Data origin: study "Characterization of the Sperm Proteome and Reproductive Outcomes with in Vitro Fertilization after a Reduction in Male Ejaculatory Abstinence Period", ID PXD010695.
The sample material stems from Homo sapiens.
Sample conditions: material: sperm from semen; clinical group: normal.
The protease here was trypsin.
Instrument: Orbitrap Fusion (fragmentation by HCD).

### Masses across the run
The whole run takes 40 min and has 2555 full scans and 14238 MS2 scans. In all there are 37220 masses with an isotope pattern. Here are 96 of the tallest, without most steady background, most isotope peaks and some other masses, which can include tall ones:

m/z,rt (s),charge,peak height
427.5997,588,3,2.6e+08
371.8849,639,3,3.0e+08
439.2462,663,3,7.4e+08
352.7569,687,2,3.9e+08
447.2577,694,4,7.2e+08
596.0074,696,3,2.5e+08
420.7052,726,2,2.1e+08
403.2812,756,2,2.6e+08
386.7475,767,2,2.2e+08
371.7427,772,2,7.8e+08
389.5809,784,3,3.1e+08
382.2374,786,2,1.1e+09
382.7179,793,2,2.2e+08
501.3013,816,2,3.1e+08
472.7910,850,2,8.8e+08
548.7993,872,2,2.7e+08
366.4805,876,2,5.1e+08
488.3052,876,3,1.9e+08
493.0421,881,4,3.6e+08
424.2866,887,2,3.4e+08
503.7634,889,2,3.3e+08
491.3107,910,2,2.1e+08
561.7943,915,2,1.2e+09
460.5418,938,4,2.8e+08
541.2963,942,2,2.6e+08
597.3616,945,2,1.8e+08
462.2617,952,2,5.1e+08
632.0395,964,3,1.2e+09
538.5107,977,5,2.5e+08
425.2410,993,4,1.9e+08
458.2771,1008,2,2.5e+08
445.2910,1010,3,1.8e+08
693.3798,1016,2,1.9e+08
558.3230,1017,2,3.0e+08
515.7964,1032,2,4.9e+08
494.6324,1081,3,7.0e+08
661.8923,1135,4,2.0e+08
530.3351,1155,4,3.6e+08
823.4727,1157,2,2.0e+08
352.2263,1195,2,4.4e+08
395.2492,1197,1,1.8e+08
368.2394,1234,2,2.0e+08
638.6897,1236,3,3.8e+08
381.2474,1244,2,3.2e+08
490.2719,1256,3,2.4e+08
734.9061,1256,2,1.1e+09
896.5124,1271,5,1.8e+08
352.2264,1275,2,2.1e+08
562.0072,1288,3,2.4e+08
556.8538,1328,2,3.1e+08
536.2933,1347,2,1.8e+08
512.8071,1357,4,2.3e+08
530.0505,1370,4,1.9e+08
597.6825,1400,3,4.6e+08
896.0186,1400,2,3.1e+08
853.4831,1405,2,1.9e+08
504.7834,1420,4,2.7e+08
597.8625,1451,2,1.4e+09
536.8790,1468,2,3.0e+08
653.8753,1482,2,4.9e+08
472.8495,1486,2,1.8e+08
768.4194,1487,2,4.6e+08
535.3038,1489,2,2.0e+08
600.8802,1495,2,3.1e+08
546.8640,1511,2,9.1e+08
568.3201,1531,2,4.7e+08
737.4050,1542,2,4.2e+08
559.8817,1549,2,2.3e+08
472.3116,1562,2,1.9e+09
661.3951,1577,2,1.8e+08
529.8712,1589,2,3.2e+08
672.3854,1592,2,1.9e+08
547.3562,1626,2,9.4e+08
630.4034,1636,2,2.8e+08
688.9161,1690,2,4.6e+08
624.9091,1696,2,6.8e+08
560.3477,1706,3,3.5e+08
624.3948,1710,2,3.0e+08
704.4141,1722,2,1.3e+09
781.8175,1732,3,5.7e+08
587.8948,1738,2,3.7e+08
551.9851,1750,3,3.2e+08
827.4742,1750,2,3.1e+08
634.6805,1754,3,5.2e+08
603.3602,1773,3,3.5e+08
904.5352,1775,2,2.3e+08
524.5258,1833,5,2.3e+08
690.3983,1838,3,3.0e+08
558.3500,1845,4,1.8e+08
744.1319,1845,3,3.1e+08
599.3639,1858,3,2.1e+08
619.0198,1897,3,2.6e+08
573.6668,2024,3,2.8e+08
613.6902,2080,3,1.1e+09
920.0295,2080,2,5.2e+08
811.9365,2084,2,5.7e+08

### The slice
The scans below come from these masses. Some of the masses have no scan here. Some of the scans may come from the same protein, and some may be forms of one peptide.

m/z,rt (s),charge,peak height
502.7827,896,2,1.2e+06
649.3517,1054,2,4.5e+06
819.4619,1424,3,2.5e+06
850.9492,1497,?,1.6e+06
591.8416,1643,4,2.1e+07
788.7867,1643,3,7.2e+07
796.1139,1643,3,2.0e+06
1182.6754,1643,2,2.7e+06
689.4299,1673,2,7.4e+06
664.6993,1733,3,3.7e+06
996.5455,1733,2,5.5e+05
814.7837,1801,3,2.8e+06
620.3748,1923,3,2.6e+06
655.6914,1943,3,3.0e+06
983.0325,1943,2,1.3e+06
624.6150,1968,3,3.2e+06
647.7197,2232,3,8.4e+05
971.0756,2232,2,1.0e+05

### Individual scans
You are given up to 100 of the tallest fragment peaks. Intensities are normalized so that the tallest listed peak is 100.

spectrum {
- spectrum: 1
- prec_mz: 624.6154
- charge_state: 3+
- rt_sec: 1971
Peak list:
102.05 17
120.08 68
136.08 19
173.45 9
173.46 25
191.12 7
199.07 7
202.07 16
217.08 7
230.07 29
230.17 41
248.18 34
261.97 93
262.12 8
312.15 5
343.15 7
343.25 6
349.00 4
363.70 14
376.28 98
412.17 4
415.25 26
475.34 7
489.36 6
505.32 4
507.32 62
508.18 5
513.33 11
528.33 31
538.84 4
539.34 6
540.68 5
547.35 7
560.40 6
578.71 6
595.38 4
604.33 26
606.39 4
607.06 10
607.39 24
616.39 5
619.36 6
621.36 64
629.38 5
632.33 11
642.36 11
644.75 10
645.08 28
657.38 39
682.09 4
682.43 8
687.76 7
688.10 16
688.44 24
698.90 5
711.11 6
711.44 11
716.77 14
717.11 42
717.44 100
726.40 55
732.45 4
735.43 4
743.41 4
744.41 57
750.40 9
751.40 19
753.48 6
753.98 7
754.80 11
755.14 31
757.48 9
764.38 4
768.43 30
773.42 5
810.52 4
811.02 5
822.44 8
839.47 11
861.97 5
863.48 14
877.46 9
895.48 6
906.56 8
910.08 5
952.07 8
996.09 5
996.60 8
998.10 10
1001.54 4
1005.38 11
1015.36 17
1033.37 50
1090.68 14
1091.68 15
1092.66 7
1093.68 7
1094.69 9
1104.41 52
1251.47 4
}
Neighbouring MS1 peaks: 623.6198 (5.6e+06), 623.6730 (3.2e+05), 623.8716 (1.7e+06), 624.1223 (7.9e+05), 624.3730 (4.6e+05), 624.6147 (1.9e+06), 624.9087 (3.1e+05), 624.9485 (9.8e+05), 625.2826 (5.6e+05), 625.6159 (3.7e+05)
Likeliest peptide: not identified

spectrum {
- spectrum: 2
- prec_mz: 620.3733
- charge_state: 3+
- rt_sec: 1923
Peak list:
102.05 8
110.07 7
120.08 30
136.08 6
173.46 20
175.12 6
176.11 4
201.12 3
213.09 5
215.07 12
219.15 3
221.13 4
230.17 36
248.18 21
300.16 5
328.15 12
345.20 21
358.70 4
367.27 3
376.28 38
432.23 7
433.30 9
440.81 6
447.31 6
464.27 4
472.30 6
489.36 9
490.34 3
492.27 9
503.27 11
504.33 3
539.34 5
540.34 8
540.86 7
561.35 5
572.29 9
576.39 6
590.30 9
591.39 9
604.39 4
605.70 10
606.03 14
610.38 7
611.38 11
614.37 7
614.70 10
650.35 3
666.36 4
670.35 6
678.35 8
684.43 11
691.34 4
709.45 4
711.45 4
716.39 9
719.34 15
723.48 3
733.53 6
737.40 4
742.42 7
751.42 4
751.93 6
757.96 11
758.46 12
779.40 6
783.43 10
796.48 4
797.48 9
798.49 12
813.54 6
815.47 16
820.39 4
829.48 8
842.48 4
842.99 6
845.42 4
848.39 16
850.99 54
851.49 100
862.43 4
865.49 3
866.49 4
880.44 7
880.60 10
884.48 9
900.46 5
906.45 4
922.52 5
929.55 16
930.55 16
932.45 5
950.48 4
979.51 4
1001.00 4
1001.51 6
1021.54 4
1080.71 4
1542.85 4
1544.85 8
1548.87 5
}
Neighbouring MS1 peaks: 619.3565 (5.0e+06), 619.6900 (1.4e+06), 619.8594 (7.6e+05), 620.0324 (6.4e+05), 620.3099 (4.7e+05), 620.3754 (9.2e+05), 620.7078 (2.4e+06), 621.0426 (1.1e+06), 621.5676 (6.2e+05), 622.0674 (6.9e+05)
Likeliest peptide: [TMT6plex]-DFWTTVFK[TMT6plex]K[TMT6plex] (confidence 0.99)
Source protein: Trafficking protein particle complex subunit 6B (TRAPPC6B, Q86SZ2)
Explained peaks:
* 120.08 = immonium F
* 230.17 = intact tag
* 345.20 = b1+
* 367.27 = y2++
* 376.28 = y1+
* 440.81 = y3++
* 464.27 = a2+
* 490.34 = y4++
* 492.27 = b2+
* 540.86 = y5++
* 591.39 = y6++
* 614.37 = precursor-H2O+++
* 614.70 = precursor-H2O+++ isotope
* 650.35 = a3+
* 678.35 = b3+
* 684.43 = y7++
* 733.53 = y2+
* 742.42 = b8++
* 757.96 = y8++
* 758.46 = y8++ isotope
* 779.40 = b4+
* 862.43 = b5-H2O+
* 880.44 = b5+
* 880.60 = y3+
* 979.51 = b6+
* 1080.71 = y5+

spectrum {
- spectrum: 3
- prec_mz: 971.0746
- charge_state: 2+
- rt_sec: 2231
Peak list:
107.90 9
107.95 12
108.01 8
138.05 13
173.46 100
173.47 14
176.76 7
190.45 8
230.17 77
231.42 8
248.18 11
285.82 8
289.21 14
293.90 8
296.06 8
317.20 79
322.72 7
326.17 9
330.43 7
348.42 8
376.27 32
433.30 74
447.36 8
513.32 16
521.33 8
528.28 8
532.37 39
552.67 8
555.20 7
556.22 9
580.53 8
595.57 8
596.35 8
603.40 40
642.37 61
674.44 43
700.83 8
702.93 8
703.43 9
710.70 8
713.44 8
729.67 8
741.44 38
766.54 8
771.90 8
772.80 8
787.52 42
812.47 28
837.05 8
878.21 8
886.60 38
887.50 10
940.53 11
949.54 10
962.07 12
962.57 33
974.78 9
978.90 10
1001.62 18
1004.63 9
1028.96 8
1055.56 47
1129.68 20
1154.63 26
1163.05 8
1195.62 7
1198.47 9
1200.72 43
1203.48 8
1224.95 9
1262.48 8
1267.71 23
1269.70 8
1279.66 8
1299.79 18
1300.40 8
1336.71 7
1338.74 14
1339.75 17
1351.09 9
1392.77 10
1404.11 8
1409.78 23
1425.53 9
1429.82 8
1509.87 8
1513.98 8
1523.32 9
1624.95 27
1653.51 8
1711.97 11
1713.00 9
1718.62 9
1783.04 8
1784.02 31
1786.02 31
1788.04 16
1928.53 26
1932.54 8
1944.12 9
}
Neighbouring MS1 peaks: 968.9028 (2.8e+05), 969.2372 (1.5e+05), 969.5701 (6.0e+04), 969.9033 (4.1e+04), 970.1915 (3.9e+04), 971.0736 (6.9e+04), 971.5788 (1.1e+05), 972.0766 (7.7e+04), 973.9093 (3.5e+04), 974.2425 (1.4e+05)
Likeliest peptide: [TMT6plex]-SPVEVAQDVLAAVGK[TMT6plex] (confidence 0.99)
Source protein: Dehydrogenase/reductase SDR family member 7B (DHRS7B, Q6IAN0)
Explained peaks:
* 230.17 = intact tag
* 289.21 = a1+
* 317.20 = b1+
* 326.17 = int. PVE
* 376.27 = y1+
* 433.30 = y2+
* 513.32 = b3+
* 532.37 = y3+
* 603.40 = y4+
* 642.37 = b4+
* 674.44 = y5+
* 713.44 = a5+
* 741.44 = b5+
* 787.52 = y6+
* 812.47 = b6+
* 886.60 = y7+
* 940.53 = b7+
* 962.07 = precursor-H2O++
* 962.57 = precursor-NH3++
* 1001.62 = y8+
* 1055.56 = b8+
* 1129.68 = y9+
* 1154.63 = b9+
* 1200.72 = y10+
* 1267.71 = b10+
* 1299.79 = y11+
* 1338.74 = b11+
* 1339.75 = b11+ isotope
* 1392.77 = b12-NH3+
* 1409.78 = b12+
* 1509.87 = y13-H2O+
* 1624.95 = y14+

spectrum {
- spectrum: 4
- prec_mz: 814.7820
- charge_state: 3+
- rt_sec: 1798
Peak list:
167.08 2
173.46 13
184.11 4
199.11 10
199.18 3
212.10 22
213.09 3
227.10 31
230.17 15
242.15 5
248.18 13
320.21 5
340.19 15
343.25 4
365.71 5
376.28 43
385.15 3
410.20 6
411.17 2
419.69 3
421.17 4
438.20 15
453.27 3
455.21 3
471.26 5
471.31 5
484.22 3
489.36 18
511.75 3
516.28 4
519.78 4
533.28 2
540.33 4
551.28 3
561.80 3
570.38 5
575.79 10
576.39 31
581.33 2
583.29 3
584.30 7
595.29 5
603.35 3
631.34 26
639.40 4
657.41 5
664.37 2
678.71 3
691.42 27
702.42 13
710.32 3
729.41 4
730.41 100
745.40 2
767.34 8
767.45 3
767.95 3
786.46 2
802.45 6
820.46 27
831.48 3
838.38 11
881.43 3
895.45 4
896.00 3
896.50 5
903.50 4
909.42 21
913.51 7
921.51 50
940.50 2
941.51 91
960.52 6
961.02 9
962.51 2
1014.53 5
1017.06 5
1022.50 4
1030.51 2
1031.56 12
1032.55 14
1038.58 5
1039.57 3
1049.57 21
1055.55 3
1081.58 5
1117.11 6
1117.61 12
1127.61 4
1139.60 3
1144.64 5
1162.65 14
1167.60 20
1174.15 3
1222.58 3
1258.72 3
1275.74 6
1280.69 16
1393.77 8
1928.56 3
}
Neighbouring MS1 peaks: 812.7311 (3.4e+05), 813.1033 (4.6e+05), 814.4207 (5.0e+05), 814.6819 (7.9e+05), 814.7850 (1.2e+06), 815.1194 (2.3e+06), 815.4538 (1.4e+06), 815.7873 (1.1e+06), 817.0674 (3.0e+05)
Likeliest peptide: [TMT6plex]-LQC[Carbamidomethyl]VPNPELLQTEDSLK[TMT6plex] (confidence 0.99)
Source protein: Protein VAC14 homolog (VAC14, Q08AM6)
Explained peaks:
* 184.11 = int. PN-CO
* 199.11 = int. PE-CO
* 212.10 = int. PN
* 227.10 = int. PE
* 230.17 = intact tag
* 242.15 = int. LQ
* 340.19 = int. PEL
* 343.25 = b1+
* 376.28 = y1+
* 438.20 = int. PNPE
* 453.27 = int. PELL
* 471.31 = b2+
* 489.36 = y2+
* 516.28 = y7-H2O++
* 551.28 = int. PNPEL
* 576.39 = y3+
* 581.33 = int. PELLQ
* 603.35 = a3+
* 631.34 = b3+
* 664.37 = int. PNPELL
* 691.42 = y4+
* 702.42 = a4+
* 730.41 = b4+
* 802.45 = y5-H2O+
* 820.46 = y5+
* 903.50 = y6-H2O+
* 913.51 = a6+
* 921.51 = y6+
* 941.51 = b6+
* 1031.56 = y7-H2O+
* 1032.55 = y7-NH3+
* 1049.57 = y7+
* 1139.60 = a8+
* 1144.64 = y8-H2O+
* 1162.65 = y8+
* 1167.60 = b8+
* 1275.74 = y9+
* 1280.69 = b9+
* 1393.77 = b10+

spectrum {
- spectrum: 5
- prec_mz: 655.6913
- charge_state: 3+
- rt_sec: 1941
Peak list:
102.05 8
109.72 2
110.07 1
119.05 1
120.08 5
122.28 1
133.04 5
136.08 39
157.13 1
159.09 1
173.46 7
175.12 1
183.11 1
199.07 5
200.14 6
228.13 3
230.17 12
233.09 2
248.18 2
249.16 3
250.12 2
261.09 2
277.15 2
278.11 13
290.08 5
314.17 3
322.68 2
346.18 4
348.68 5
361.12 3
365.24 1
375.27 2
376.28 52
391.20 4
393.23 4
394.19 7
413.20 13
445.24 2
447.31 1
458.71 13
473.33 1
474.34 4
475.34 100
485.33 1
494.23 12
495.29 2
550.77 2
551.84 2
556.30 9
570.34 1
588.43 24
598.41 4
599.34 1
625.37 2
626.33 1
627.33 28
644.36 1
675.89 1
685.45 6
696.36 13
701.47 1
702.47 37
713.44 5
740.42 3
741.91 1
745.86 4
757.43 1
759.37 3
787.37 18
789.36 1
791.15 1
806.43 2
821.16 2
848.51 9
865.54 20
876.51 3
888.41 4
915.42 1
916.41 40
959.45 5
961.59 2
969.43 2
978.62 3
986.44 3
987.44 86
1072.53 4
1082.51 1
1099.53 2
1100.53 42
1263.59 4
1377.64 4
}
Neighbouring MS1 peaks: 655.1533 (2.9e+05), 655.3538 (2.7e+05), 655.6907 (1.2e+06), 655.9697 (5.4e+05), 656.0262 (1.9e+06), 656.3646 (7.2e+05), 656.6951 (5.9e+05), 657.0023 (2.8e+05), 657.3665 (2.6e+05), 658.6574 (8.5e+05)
Likeliest peptide: [TMT6plex]-YYAC[Carbamidomethyl]EALYNIVK[TMT6plex] (confidence 0.99)
Source protein: Protein VAC14 homolog (VAC14, Q08AM6)
Explained peaks:
* 102.05 = immonium E
* 133.04 = immonium C(cam)
* 136.08 = immonium Y
* 200.14 = int. NI-CO
* 228.13 = int. NI
* 230.17 = intact tag
* 249.16 = int. LY-CO
* 250.12 = int. YN-CO
* 277.15 = int. LY
* 278.11 = int. YN
* 290.08 = int. C[Carbamidomethyl]E
* 314.17 = int. EAL
* 361.12 = int. AC[Carbamidomethyl]E
* 365.24 = a1+
* 376.28 = y1+
* 391.20 = int. LYN
* 393.23 = b1+
* 475.34 = y2+
* 556.30 = b2+
* 588.43 = y3+
* 599.34 = a3+
* 627.33 = b3+
* 685.45 = y4-NH3+
* 702.47 = y4+
* 759.37 = a4+
* 787.37 = b4+
* 848.51 = y5-NH3+
* 865.54 = y5+
* 888.41 = a5+
* 916.41 = b5+
* 959.45 = a6+
* 961.59 = y6-NH3+
* 969.43 = b6-H2O+
* 978.62 = y6+
* 987.44 = b6+
* 1072.53 = a7+
* 1100.53 = b7+
* 1263.59 = b8+
* 1377.64 = b9+

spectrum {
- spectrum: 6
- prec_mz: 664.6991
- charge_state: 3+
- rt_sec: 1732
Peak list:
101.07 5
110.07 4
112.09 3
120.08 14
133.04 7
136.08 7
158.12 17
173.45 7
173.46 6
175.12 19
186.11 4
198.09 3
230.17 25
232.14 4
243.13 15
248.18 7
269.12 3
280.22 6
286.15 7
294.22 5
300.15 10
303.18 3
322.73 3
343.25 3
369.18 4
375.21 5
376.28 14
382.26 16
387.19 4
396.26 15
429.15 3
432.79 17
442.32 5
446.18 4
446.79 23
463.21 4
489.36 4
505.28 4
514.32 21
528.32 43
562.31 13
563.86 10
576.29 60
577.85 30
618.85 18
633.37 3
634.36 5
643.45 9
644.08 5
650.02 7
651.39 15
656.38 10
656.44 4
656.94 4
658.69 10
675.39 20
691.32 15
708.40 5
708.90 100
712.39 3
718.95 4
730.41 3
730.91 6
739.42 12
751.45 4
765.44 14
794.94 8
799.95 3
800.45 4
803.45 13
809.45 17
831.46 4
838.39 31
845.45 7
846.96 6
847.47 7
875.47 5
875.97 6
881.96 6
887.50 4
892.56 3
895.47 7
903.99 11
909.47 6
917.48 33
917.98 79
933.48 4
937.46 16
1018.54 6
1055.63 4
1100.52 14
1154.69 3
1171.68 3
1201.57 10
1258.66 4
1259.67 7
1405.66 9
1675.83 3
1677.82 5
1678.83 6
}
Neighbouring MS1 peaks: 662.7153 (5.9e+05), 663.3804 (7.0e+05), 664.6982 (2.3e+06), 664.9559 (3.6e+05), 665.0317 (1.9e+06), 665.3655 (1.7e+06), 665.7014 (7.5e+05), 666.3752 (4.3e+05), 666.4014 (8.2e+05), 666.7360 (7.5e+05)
Likeliest peptide: [TMT6plex]-K[TMT6plex]GFTYVFDLC[Carbamidomethyl]QR (confidence 0.99)
Source protein: DmX-like protein 1 (DMXL1, Q9Y485)
Explained peaks:
* 101.07 = immonium Q
* 112.09 = immonium R-NH3
* 120.08 = immonium F
* 133.04 = immonium C(cam)
* 136.08 = immonium Y
* 175.12 = y1+
* 230.17 = intact tag
* 286.15 = y2-NH3+
* 294.22 = b1++
* 303.18 = y2+
* 322.73 = b2++
* 396.26 = b3++
* 446.18 = y3-NH3+
* 446.79 = b4++
* 463.21 = y3+
* 528.32 = b5++
* 576.29 = y4+
* 577.85 = b6++
* 651.39 = b7++
* 658.69 = precursor-H2O+++
* 691.32 = y5+
* 708.90 = b8++
* 765.44 = b9++
* 838.39 = y6+
* 845.45 = b10++
* 892.56 = b4+
* 937.46 = y7+
* 1055.63 = b5+
* 1100.52 = y8+
* 1154.69 = b6+
* 1201.57 = y9+
* 1405.66 = y11+

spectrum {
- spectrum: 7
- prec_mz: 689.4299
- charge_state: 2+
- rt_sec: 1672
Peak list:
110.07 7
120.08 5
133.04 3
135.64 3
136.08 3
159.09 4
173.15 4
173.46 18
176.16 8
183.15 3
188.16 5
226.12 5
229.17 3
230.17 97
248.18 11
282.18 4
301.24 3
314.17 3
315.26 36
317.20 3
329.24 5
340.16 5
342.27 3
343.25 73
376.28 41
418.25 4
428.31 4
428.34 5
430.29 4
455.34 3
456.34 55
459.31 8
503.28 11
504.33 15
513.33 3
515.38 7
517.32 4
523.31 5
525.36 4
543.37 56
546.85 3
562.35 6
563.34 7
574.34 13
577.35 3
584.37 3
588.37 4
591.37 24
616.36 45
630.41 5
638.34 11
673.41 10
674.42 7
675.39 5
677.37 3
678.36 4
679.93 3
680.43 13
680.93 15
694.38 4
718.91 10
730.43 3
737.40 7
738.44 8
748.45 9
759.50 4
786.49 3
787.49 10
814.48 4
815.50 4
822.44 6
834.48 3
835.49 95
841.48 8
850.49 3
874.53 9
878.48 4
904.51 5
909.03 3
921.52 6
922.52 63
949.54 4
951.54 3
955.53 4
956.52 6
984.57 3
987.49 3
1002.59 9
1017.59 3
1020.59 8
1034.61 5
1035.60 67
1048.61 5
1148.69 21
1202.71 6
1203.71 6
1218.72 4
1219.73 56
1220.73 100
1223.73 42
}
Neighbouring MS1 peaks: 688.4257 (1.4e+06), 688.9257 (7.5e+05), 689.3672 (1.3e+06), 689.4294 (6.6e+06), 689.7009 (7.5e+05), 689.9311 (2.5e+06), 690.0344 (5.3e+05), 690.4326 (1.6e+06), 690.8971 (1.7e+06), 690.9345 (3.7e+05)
Likeliest peptide: [TMT6plex]-ILSPFSQK[TMT6plex] (confidence 0.99)
Source protein: DmX-like protein 1 (DMXL1, Q9Y485)
Explained peaks:
* 120.08 = immonium F
* 230.17 = intact tag
* 315.26 = a1+
* 343.25 = b1+
* 376.28 = y1+
* 418.25 = y5++
* 428.34 = a2+
* 456.34 = b2+
* 504.33 = y2+
* 515.38 = a3+
* 525.36 = b3-H2O+
* 543.37 = b3+
* 574.34 = y3-NH3+
* 591.37 = y3+
* 680.43 = precursor-H2O++
* 680.93 = precursor-H2O++ isotope
* 738.44 = y4+
* 759.50 = a5+
* 787.49 = b5+
* 835.49 = y5+
* 874.53 = b6+
* 904.51 = y6-H2O+
* 922.52 = y6+
* 984.57 = b7-H2O+
* 1002.59 = b7+
* 1017.59 = y7-H2O+
* 1035.60 = y7+

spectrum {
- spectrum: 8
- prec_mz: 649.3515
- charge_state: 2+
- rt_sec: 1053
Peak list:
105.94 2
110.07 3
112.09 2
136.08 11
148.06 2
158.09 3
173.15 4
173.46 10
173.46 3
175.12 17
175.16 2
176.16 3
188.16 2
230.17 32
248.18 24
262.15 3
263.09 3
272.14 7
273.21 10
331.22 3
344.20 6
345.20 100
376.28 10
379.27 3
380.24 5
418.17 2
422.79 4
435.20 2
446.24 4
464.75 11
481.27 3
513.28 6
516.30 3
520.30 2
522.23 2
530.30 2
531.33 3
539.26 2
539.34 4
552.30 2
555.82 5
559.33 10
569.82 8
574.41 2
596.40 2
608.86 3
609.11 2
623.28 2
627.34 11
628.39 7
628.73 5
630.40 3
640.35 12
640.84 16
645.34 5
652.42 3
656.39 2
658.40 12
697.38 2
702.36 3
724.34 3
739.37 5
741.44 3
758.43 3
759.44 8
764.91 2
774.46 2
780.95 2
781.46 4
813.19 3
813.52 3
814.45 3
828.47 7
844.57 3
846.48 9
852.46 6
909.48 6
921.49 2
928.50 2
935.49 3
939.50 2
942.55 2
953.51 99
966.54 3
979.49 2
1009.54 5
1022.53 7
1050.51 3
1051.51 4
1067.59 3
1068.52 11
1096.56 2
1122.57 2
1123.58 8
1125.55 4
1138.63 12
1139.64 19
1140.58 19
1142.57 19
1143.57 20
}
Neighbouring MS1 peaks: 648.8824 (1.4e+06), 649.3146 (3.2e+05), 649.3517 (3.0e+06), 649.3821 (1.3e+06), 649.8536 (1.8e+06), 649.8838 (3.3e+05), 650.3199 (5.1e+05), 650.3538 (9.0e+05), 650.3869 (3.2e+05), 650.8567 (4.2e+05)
Likeliest peptide: no confident match

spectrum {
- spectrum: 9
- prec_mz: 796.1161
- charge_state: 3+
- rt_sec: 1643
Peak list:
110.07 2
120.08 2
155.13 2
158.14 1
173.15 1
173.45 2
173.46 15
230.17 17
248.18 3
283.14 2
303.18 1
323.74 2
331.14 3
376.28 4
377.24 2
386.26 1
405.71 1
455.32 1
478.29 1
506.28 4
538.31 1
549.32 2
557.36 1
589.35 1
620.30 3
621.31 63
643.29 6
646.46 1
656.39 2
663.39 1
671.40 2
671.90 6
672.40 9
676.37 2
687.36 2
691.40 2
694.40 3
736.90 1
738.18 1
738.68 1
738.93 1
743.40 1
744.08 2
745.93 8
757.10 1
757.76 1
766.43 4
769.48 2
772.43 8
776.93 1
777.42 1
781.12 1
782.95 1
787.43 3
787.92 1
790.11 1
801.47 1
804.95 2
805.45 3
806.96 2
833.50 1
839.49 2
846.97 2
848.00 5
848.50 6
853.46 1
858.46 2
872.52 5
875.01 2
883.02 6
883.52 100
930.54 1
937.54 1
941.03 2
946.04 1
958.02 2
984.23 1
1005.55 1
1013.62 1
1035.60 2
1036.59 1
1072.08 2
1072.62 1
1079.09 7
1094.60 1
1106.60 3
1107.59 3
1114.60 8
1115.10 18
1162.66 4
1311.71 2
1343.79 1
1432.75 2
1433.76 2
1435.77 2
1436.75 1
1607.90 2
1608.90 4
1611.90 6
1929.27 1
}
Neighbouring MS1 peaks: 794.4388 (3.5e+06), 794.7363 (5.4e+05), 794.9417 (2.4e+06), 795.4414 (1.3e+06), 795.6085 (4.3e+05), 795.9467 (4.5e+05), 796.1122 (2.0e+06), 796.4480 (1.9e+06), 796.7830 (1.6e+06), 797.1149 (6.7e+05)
Likeliest peptide: [TMT6plex]-FEDPK[TMT6plex]FEVIEK[TMT6plex]PQA with a sodium ion in place of a proton (+21.982 Da) (unlocalised) (confidence 0.90)
Source protein: ATP synthase peripheral stalk subunit F6, mitochondrial (ATP5PF, P18859)
Explained peaks:
* 120.08 = immonium F
* 230.17 = intact tag
* 377.24 = b1+
* 455.32 = int. PK[TMT6plex]
* 478.29 = a2+
* 506.28 = b2+
* 538.31 = b5++
* 589.35 = y11+++
* 621.31 = b3+
* 687.36 = b7++
* 736.90 = b8++
* 790.11 = precursor-H2O+++
* 801.47 = y5+
* 875.01 = y11-NH3++
* 883.52 = y11++
* 941.03 = y12++
* 1005.55 = y13++
* 1013.62 = y7+
* 1036.59 = b11++
* 1311.71 = y9+

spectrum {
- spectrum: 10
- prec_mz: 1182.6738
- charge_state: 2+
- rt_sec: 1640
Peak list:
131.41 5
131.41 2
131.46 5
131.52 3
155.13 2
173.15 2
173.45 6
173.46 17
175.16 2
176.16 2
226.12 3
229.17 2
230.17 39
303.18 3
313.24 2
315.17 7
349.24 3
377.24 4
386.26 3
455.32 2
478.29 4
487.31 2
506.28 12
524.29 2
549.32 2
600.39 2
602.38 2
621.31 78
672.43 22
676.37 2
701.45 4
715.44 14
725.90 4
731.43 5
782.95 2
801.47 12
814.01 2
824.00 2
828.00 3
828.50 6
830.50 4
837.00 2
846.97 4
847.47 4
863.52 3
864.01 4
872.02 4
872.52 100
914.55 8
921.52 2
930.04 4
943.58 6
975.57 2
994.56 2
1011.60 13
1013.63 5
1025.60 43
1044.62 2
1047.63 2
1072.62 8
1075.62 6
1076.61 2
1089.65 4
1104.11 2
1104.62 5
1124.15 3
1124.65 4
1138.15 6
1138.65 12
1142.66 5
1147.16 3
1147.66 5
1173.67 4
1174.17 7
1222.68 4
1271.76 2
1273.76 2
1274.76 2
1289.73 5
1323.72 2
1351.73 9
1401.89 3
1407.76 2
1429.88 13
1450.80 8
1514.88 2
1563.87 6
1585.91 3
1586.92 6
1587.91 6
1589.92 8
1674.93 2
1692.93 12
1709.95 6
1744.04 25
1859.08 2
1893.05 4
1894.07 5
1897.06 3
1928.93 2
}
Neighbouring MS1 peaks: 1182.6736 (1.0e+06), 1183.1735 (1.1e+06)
Compared with scan 9, this peptide measures about 21.99 Da lighter. Shared peaks include that scan's b1+, b2+, b3+, y5+ and y7+. Moved by the same mass, divided by the ion's charge: scan 9's b7++ to 676.37, b8++ to 725.90, b11++ to 1025.60, y9+ to 1289.73, y11++ to 872.52.
Likeliest peptide: [TMT6plex]-FEDPK[TMT6plex]FEVIEK[TMT6plex]PQA (confidence 0.99)
Source protein: ATP synthase peripheral stalk subunit F6, mitochondrial (ATP5PF, P18859)
Explained peaks:
* 226.12 = int. PQ
* 230.17 = intact tag
* 315.17 = y3+
* 349.24 = a1+
* 377.24 = b1+
* 455.32 = int. PK[TMT6plex]
* 478.29 = a2+
* 487.31 = int. EK[TMT6plex]
* 506.28 = b2+
* 600.39 = int. IEK[TMT6plex]
* 602.38 = int. PK[TMT6plex]F
* 621.31 = b3+
* 672.43 = y4+
* 676.37 = b7++
* 725.90 = b8++
* 731.43 = int. PK[TMT6plex]FE
* 801.47 = y5+
* 824.00 = y10++
* 830.50 = int. PK[TMT6plex]FEV
* 846.97 = b10++
* 847.47 = b10++ isotope
* 863.52 = y11-H2O++
* 864.01 = y11-NH3++
* 872.52 = y11++
* 914.55 = y6+
* 921.52 = y12-NH3++
* 930.04 = y12++
* 943.58 = int. PK[TMT6plex]FEVI
* 994.56 = y13++
* 1013.63 = y7+
* 1025.60 = b11++
* 1047.63 = a5+
* 1075.62 = b5+
* 1124.65 = y8-H2O+
* 1138.15 = b13++
* 1138.65 = b13++ isotope
* 1142.66 = y8+
* 1173.67 = precursor-H2O++
* 1174.17 = precursor-NH3++
* 1222.68 = b6+
* 1289.73 = y9+
* 1351.73 = b7+
* 1450.80 = b8+
* 1563.87 = b9+
* 1674.93 = b10-H2O+
* 1692.93 = b10+
* 1744.04 = y11+
* 1859.08 = y12+

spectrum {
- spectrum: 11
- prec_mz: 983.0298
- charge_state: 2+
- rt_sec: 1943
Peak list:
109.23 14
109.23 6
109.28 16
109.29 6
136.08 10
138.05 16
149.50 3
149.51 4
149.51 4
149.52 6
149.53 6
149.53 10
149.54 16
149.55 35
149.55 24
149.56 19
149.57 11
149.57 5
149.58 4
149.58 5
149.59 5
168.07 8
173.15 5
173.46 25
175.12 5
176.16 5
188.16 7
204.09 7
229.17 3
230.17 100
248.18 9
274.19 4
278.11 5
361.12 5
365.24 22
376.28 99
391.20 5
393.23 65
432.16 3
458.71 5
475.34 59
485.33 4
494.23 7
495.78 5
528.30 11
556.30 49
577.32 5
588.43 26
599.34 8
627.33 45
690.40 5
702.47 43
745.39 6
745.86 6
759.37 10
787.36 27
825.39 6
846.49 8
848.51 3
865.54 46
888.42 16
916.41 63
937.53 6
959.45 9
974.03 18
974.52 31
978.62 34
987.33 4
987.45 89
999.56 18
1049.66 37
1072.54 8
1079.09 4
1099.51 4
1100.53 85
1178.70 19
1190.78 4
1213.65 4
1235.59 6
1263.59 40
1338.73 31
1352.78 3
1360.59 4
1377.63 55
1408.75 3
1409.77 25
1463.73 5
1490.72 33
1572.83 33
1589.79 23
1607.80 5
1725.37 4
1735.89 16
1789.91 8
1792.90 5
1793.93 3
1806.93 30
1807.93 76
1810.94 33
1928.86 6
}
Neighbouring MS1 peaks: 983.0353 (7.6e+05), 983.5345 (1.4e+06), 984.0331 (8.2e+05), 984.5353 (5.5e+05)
The same neutral mass as scan 5, in a different charge state and at about the same time. Recurring here: scan 5's b8+, b9+, y1+, y2+, y3+, y4+, y5+ and y6+.
Likeliest peptide: [TMT6plex]-YYAC[Carbamidomethyl]EALYNIVK[TMT6plex] (confidence 0.99)
Source protein: Protein VAC14 homolog (VAC14, Q08AM6)
Explained peaks:
* 136.08 = immonium Y
* 230.17 = intact tag
* 278.11 = int. YN
* 361.12 = int. AC[Carbamidomethyl]E
* 365.24 = a1+
* 376.28 = y1+
* 391.20 = int. LYN
* 393.23 = b1+
* 432.16 = int. AC[Carbamidomethyl]EA
* 475.34 = y2+
* 528.30 = a2+
* 556.30 = b2+
* 588.43 = y3+
* 599.34 = a3+
* 627.33 = b3+
* 702.47 = y4+
* 759.37 = a4+
* 787.36 = b4+
* 848.51 = y5-NH3+
* 865.54 = y5+
* 888.42 = a5+
* 916.41 = b5+
* 959.45 = a6+
* 974.03 = precursor-H2O++
* 974.52 = precursor-NH3++
* 978.62 = y6+
* 987.45 = b6+
* 1049.66 = y7+
* 1072.54 = a7+
* 1100.53 = b7+
* 1178.70 = y8+
* 1235.59 = a8+
* 1263.59 = b8+
* 1338.73 = y9+
* 1377.63 = b9+
* 1409.77 = y10+
* 1490.72 = b10+
* 1572.83 = y11+
* 1589.79 = b11+

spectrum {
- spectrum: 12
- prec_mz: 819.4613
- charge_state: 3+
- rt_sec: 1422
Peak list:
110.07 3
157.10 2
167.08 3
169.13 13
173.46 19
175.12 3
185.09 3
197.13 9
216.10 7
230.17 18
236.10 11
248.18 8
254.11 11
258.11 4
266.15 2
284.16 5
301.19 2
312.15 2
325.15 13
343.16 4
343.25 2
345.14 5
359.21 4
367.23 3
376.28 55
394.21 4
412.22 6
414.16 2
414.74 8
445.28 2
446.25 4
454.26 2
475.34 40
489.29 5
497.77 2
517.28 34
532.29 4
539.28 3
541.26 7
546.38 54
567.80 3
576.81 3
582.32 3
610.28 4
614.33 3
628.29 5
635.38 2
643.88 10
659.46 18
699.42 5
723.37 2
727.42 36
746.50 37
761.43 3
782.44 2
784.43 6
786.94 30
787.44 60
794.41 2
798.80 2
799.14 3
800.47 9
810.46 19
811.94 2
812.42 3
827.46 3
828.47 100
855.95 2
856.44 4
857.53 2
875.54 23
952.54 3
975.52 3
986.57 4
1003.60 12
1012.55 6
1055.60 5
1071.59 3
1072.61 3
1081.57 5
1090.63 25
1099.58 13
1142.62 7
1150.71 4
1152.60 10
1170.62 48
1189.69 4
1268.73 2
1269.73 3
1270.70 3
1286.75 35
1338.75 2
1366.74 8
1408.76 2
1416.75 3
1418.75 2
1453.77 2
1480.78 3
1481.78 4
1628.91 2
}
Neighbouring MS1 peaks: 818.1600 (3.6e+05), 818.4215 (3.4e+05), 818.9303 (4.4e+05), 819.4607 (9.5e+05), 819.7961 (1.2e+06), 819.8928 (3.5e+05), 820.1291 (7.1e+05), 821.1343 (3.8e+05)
Likeliest peptide: [TMT6plex]-ESAPLTPSSAPVSQESLAVK[TMT6plex] (confidence 0.99)
Source protein: DmX-like protein 1 (DMXL1, Q9Y485)
Explained peaks:
* 157.10 = int. PS-CO
* 167.08 = int. PS-H2O
* 169.13 = int. PV-CO
* 185.09 = int. PS
* 197.13 = int. PV
* 216.10 = int. SQ
* 230.17 = intact tag
* 258.11 = int. QE
* 266.15 = int. PVS-H2O
* 284.16 = int. PVS
* 343.16 = int. PSSA
* 345.14 = int. SQE
* 359.21 = b1+
* 376.28 = y1+
* 412.22 = int. PVSQ
* 446.25 = b2+
* 475.34 = y2+
* 489.29 = a3+
* 517.28 = b3+
* 539.28 = int. PSSAPV
* 546.38 = y3+
* 614.33 = b4+
* 628.29 = int. PVSQES
* 643.88 = y10++
* 659.46 = y4+
* 699.42 = a5+
* 727.42 = b5+
* 746.50 = y5+
* 800.47 = a6+
* 810.46 = b6-H2O+
* 828.47 = b6+
* 857.53 = y6-H2O+
* 875.54 = y6+
* 986.57 = y7-NH3+
* 1003.60 = y7+
* 1012.55 = b8+
* 1071.59 = a9+
* 1072.61 = y8-H2O+
* 1081.57 = b9-H2O+
* 1090.63 = y8+
* 1099.58 = b9+
* 1142.62 = a10+
* 1152.60 = b10-H2O+
* 1170.62 = b10+
* 1189.69 = y9+
* 1268.73 = y10-H2O+
* 1269.73 = y10-NH3+
* 1286.75 = y10+
* 1338.75 = a12+
* 1366.74 = b12+
* 1453.77 = b13+
* 1628.91 = y14+

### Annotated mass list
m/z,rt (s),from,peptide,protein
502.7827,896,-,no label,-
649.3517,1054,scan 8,no label,-
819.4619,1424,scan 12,[TMT6plex]-ESAPLTPSSAPVSQESLAVK[TMT6plex],DMXL1
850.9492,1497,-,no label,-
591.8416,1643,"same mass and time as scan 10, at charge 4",[TMT6plex]-FEDPK[TMT6plex]FEVIEK[TMT6plex]PQA,ATP5PF
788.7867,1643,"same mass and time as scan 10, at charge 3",[TMT6plex]-FEDPK[TMT6plex]FEVIEK[TMT6plex]PQA,ATP5PF
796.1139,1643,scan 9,"[TMT6plex]-FEDPK[TMT6plex]FEVIEK[TMT6plex]PQA and a sodium ion in place of a proton (+21.982 Da), position not fixed by the fragments",ATP5PF
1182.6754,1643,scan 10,[TMT6plex]-FEDPK[TMT6plex]FEVIEK[TMT6plex]PQA,ATP5PF
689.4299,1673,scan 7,[TMT6plex]-ILSPFSQK[TMT6plex],DMXL1
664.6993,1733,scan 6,[TMT6plex]-K[TMT6plex]GFTYVFDLC[Carbamidomethyl]QR,DMXL1
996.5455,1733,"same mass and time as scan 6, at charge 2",[TMT6plex]-K[TMT6plex]GFTYVFDLC[Carbamidomethyl]QR,DMXL1
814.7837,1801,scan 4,[TMT6plex]-LQC[Carbamidomethyl]VPNPELLQTEDSLK[TMT6plex],VAC14
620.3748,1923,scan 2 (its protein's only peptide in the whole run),[TMT6plex]-DFWTTVFK[TMT6plex]K[TMT6plex],TRAPPC6B (rests on one peptide)
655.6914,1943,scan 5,[TMT6plex]-YYAC[Carbamidomethyl]EALYNIVK[TMT6plex],VAC14
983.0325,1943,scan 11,[TMT6plex]-YYAC[Carbamidomethyl]EALYNIVK[TMT6plex],VAC14
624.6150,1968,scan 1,no label,-
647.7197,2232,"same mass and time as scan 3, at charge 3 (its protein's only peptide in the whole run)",[TMT6plex]-SPVEVAQDVLAAVGK[TMT6plex],DHRS7B (rests on one peptide)
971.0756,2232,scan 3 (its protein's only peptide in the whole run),[TMT6plex]-SPVEVAQDVLAAVGK[TMT6plex],DHRS7B (rests on one peptide)

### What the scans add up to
- Scans 4, 5 and 11: 2 peptides of Protein VAC14 homolog (VAC14, Q08AM6). These scans cover residues 111-122 and 717-733 of its 782 residues.
- Scans 6, 7 and 12: 3 peptides of DmX-like protein 1 (DMXL1, Q9Y485). These scans cover residues 922-929, 2402-2421 and 2907-2918 of its 3027 residues.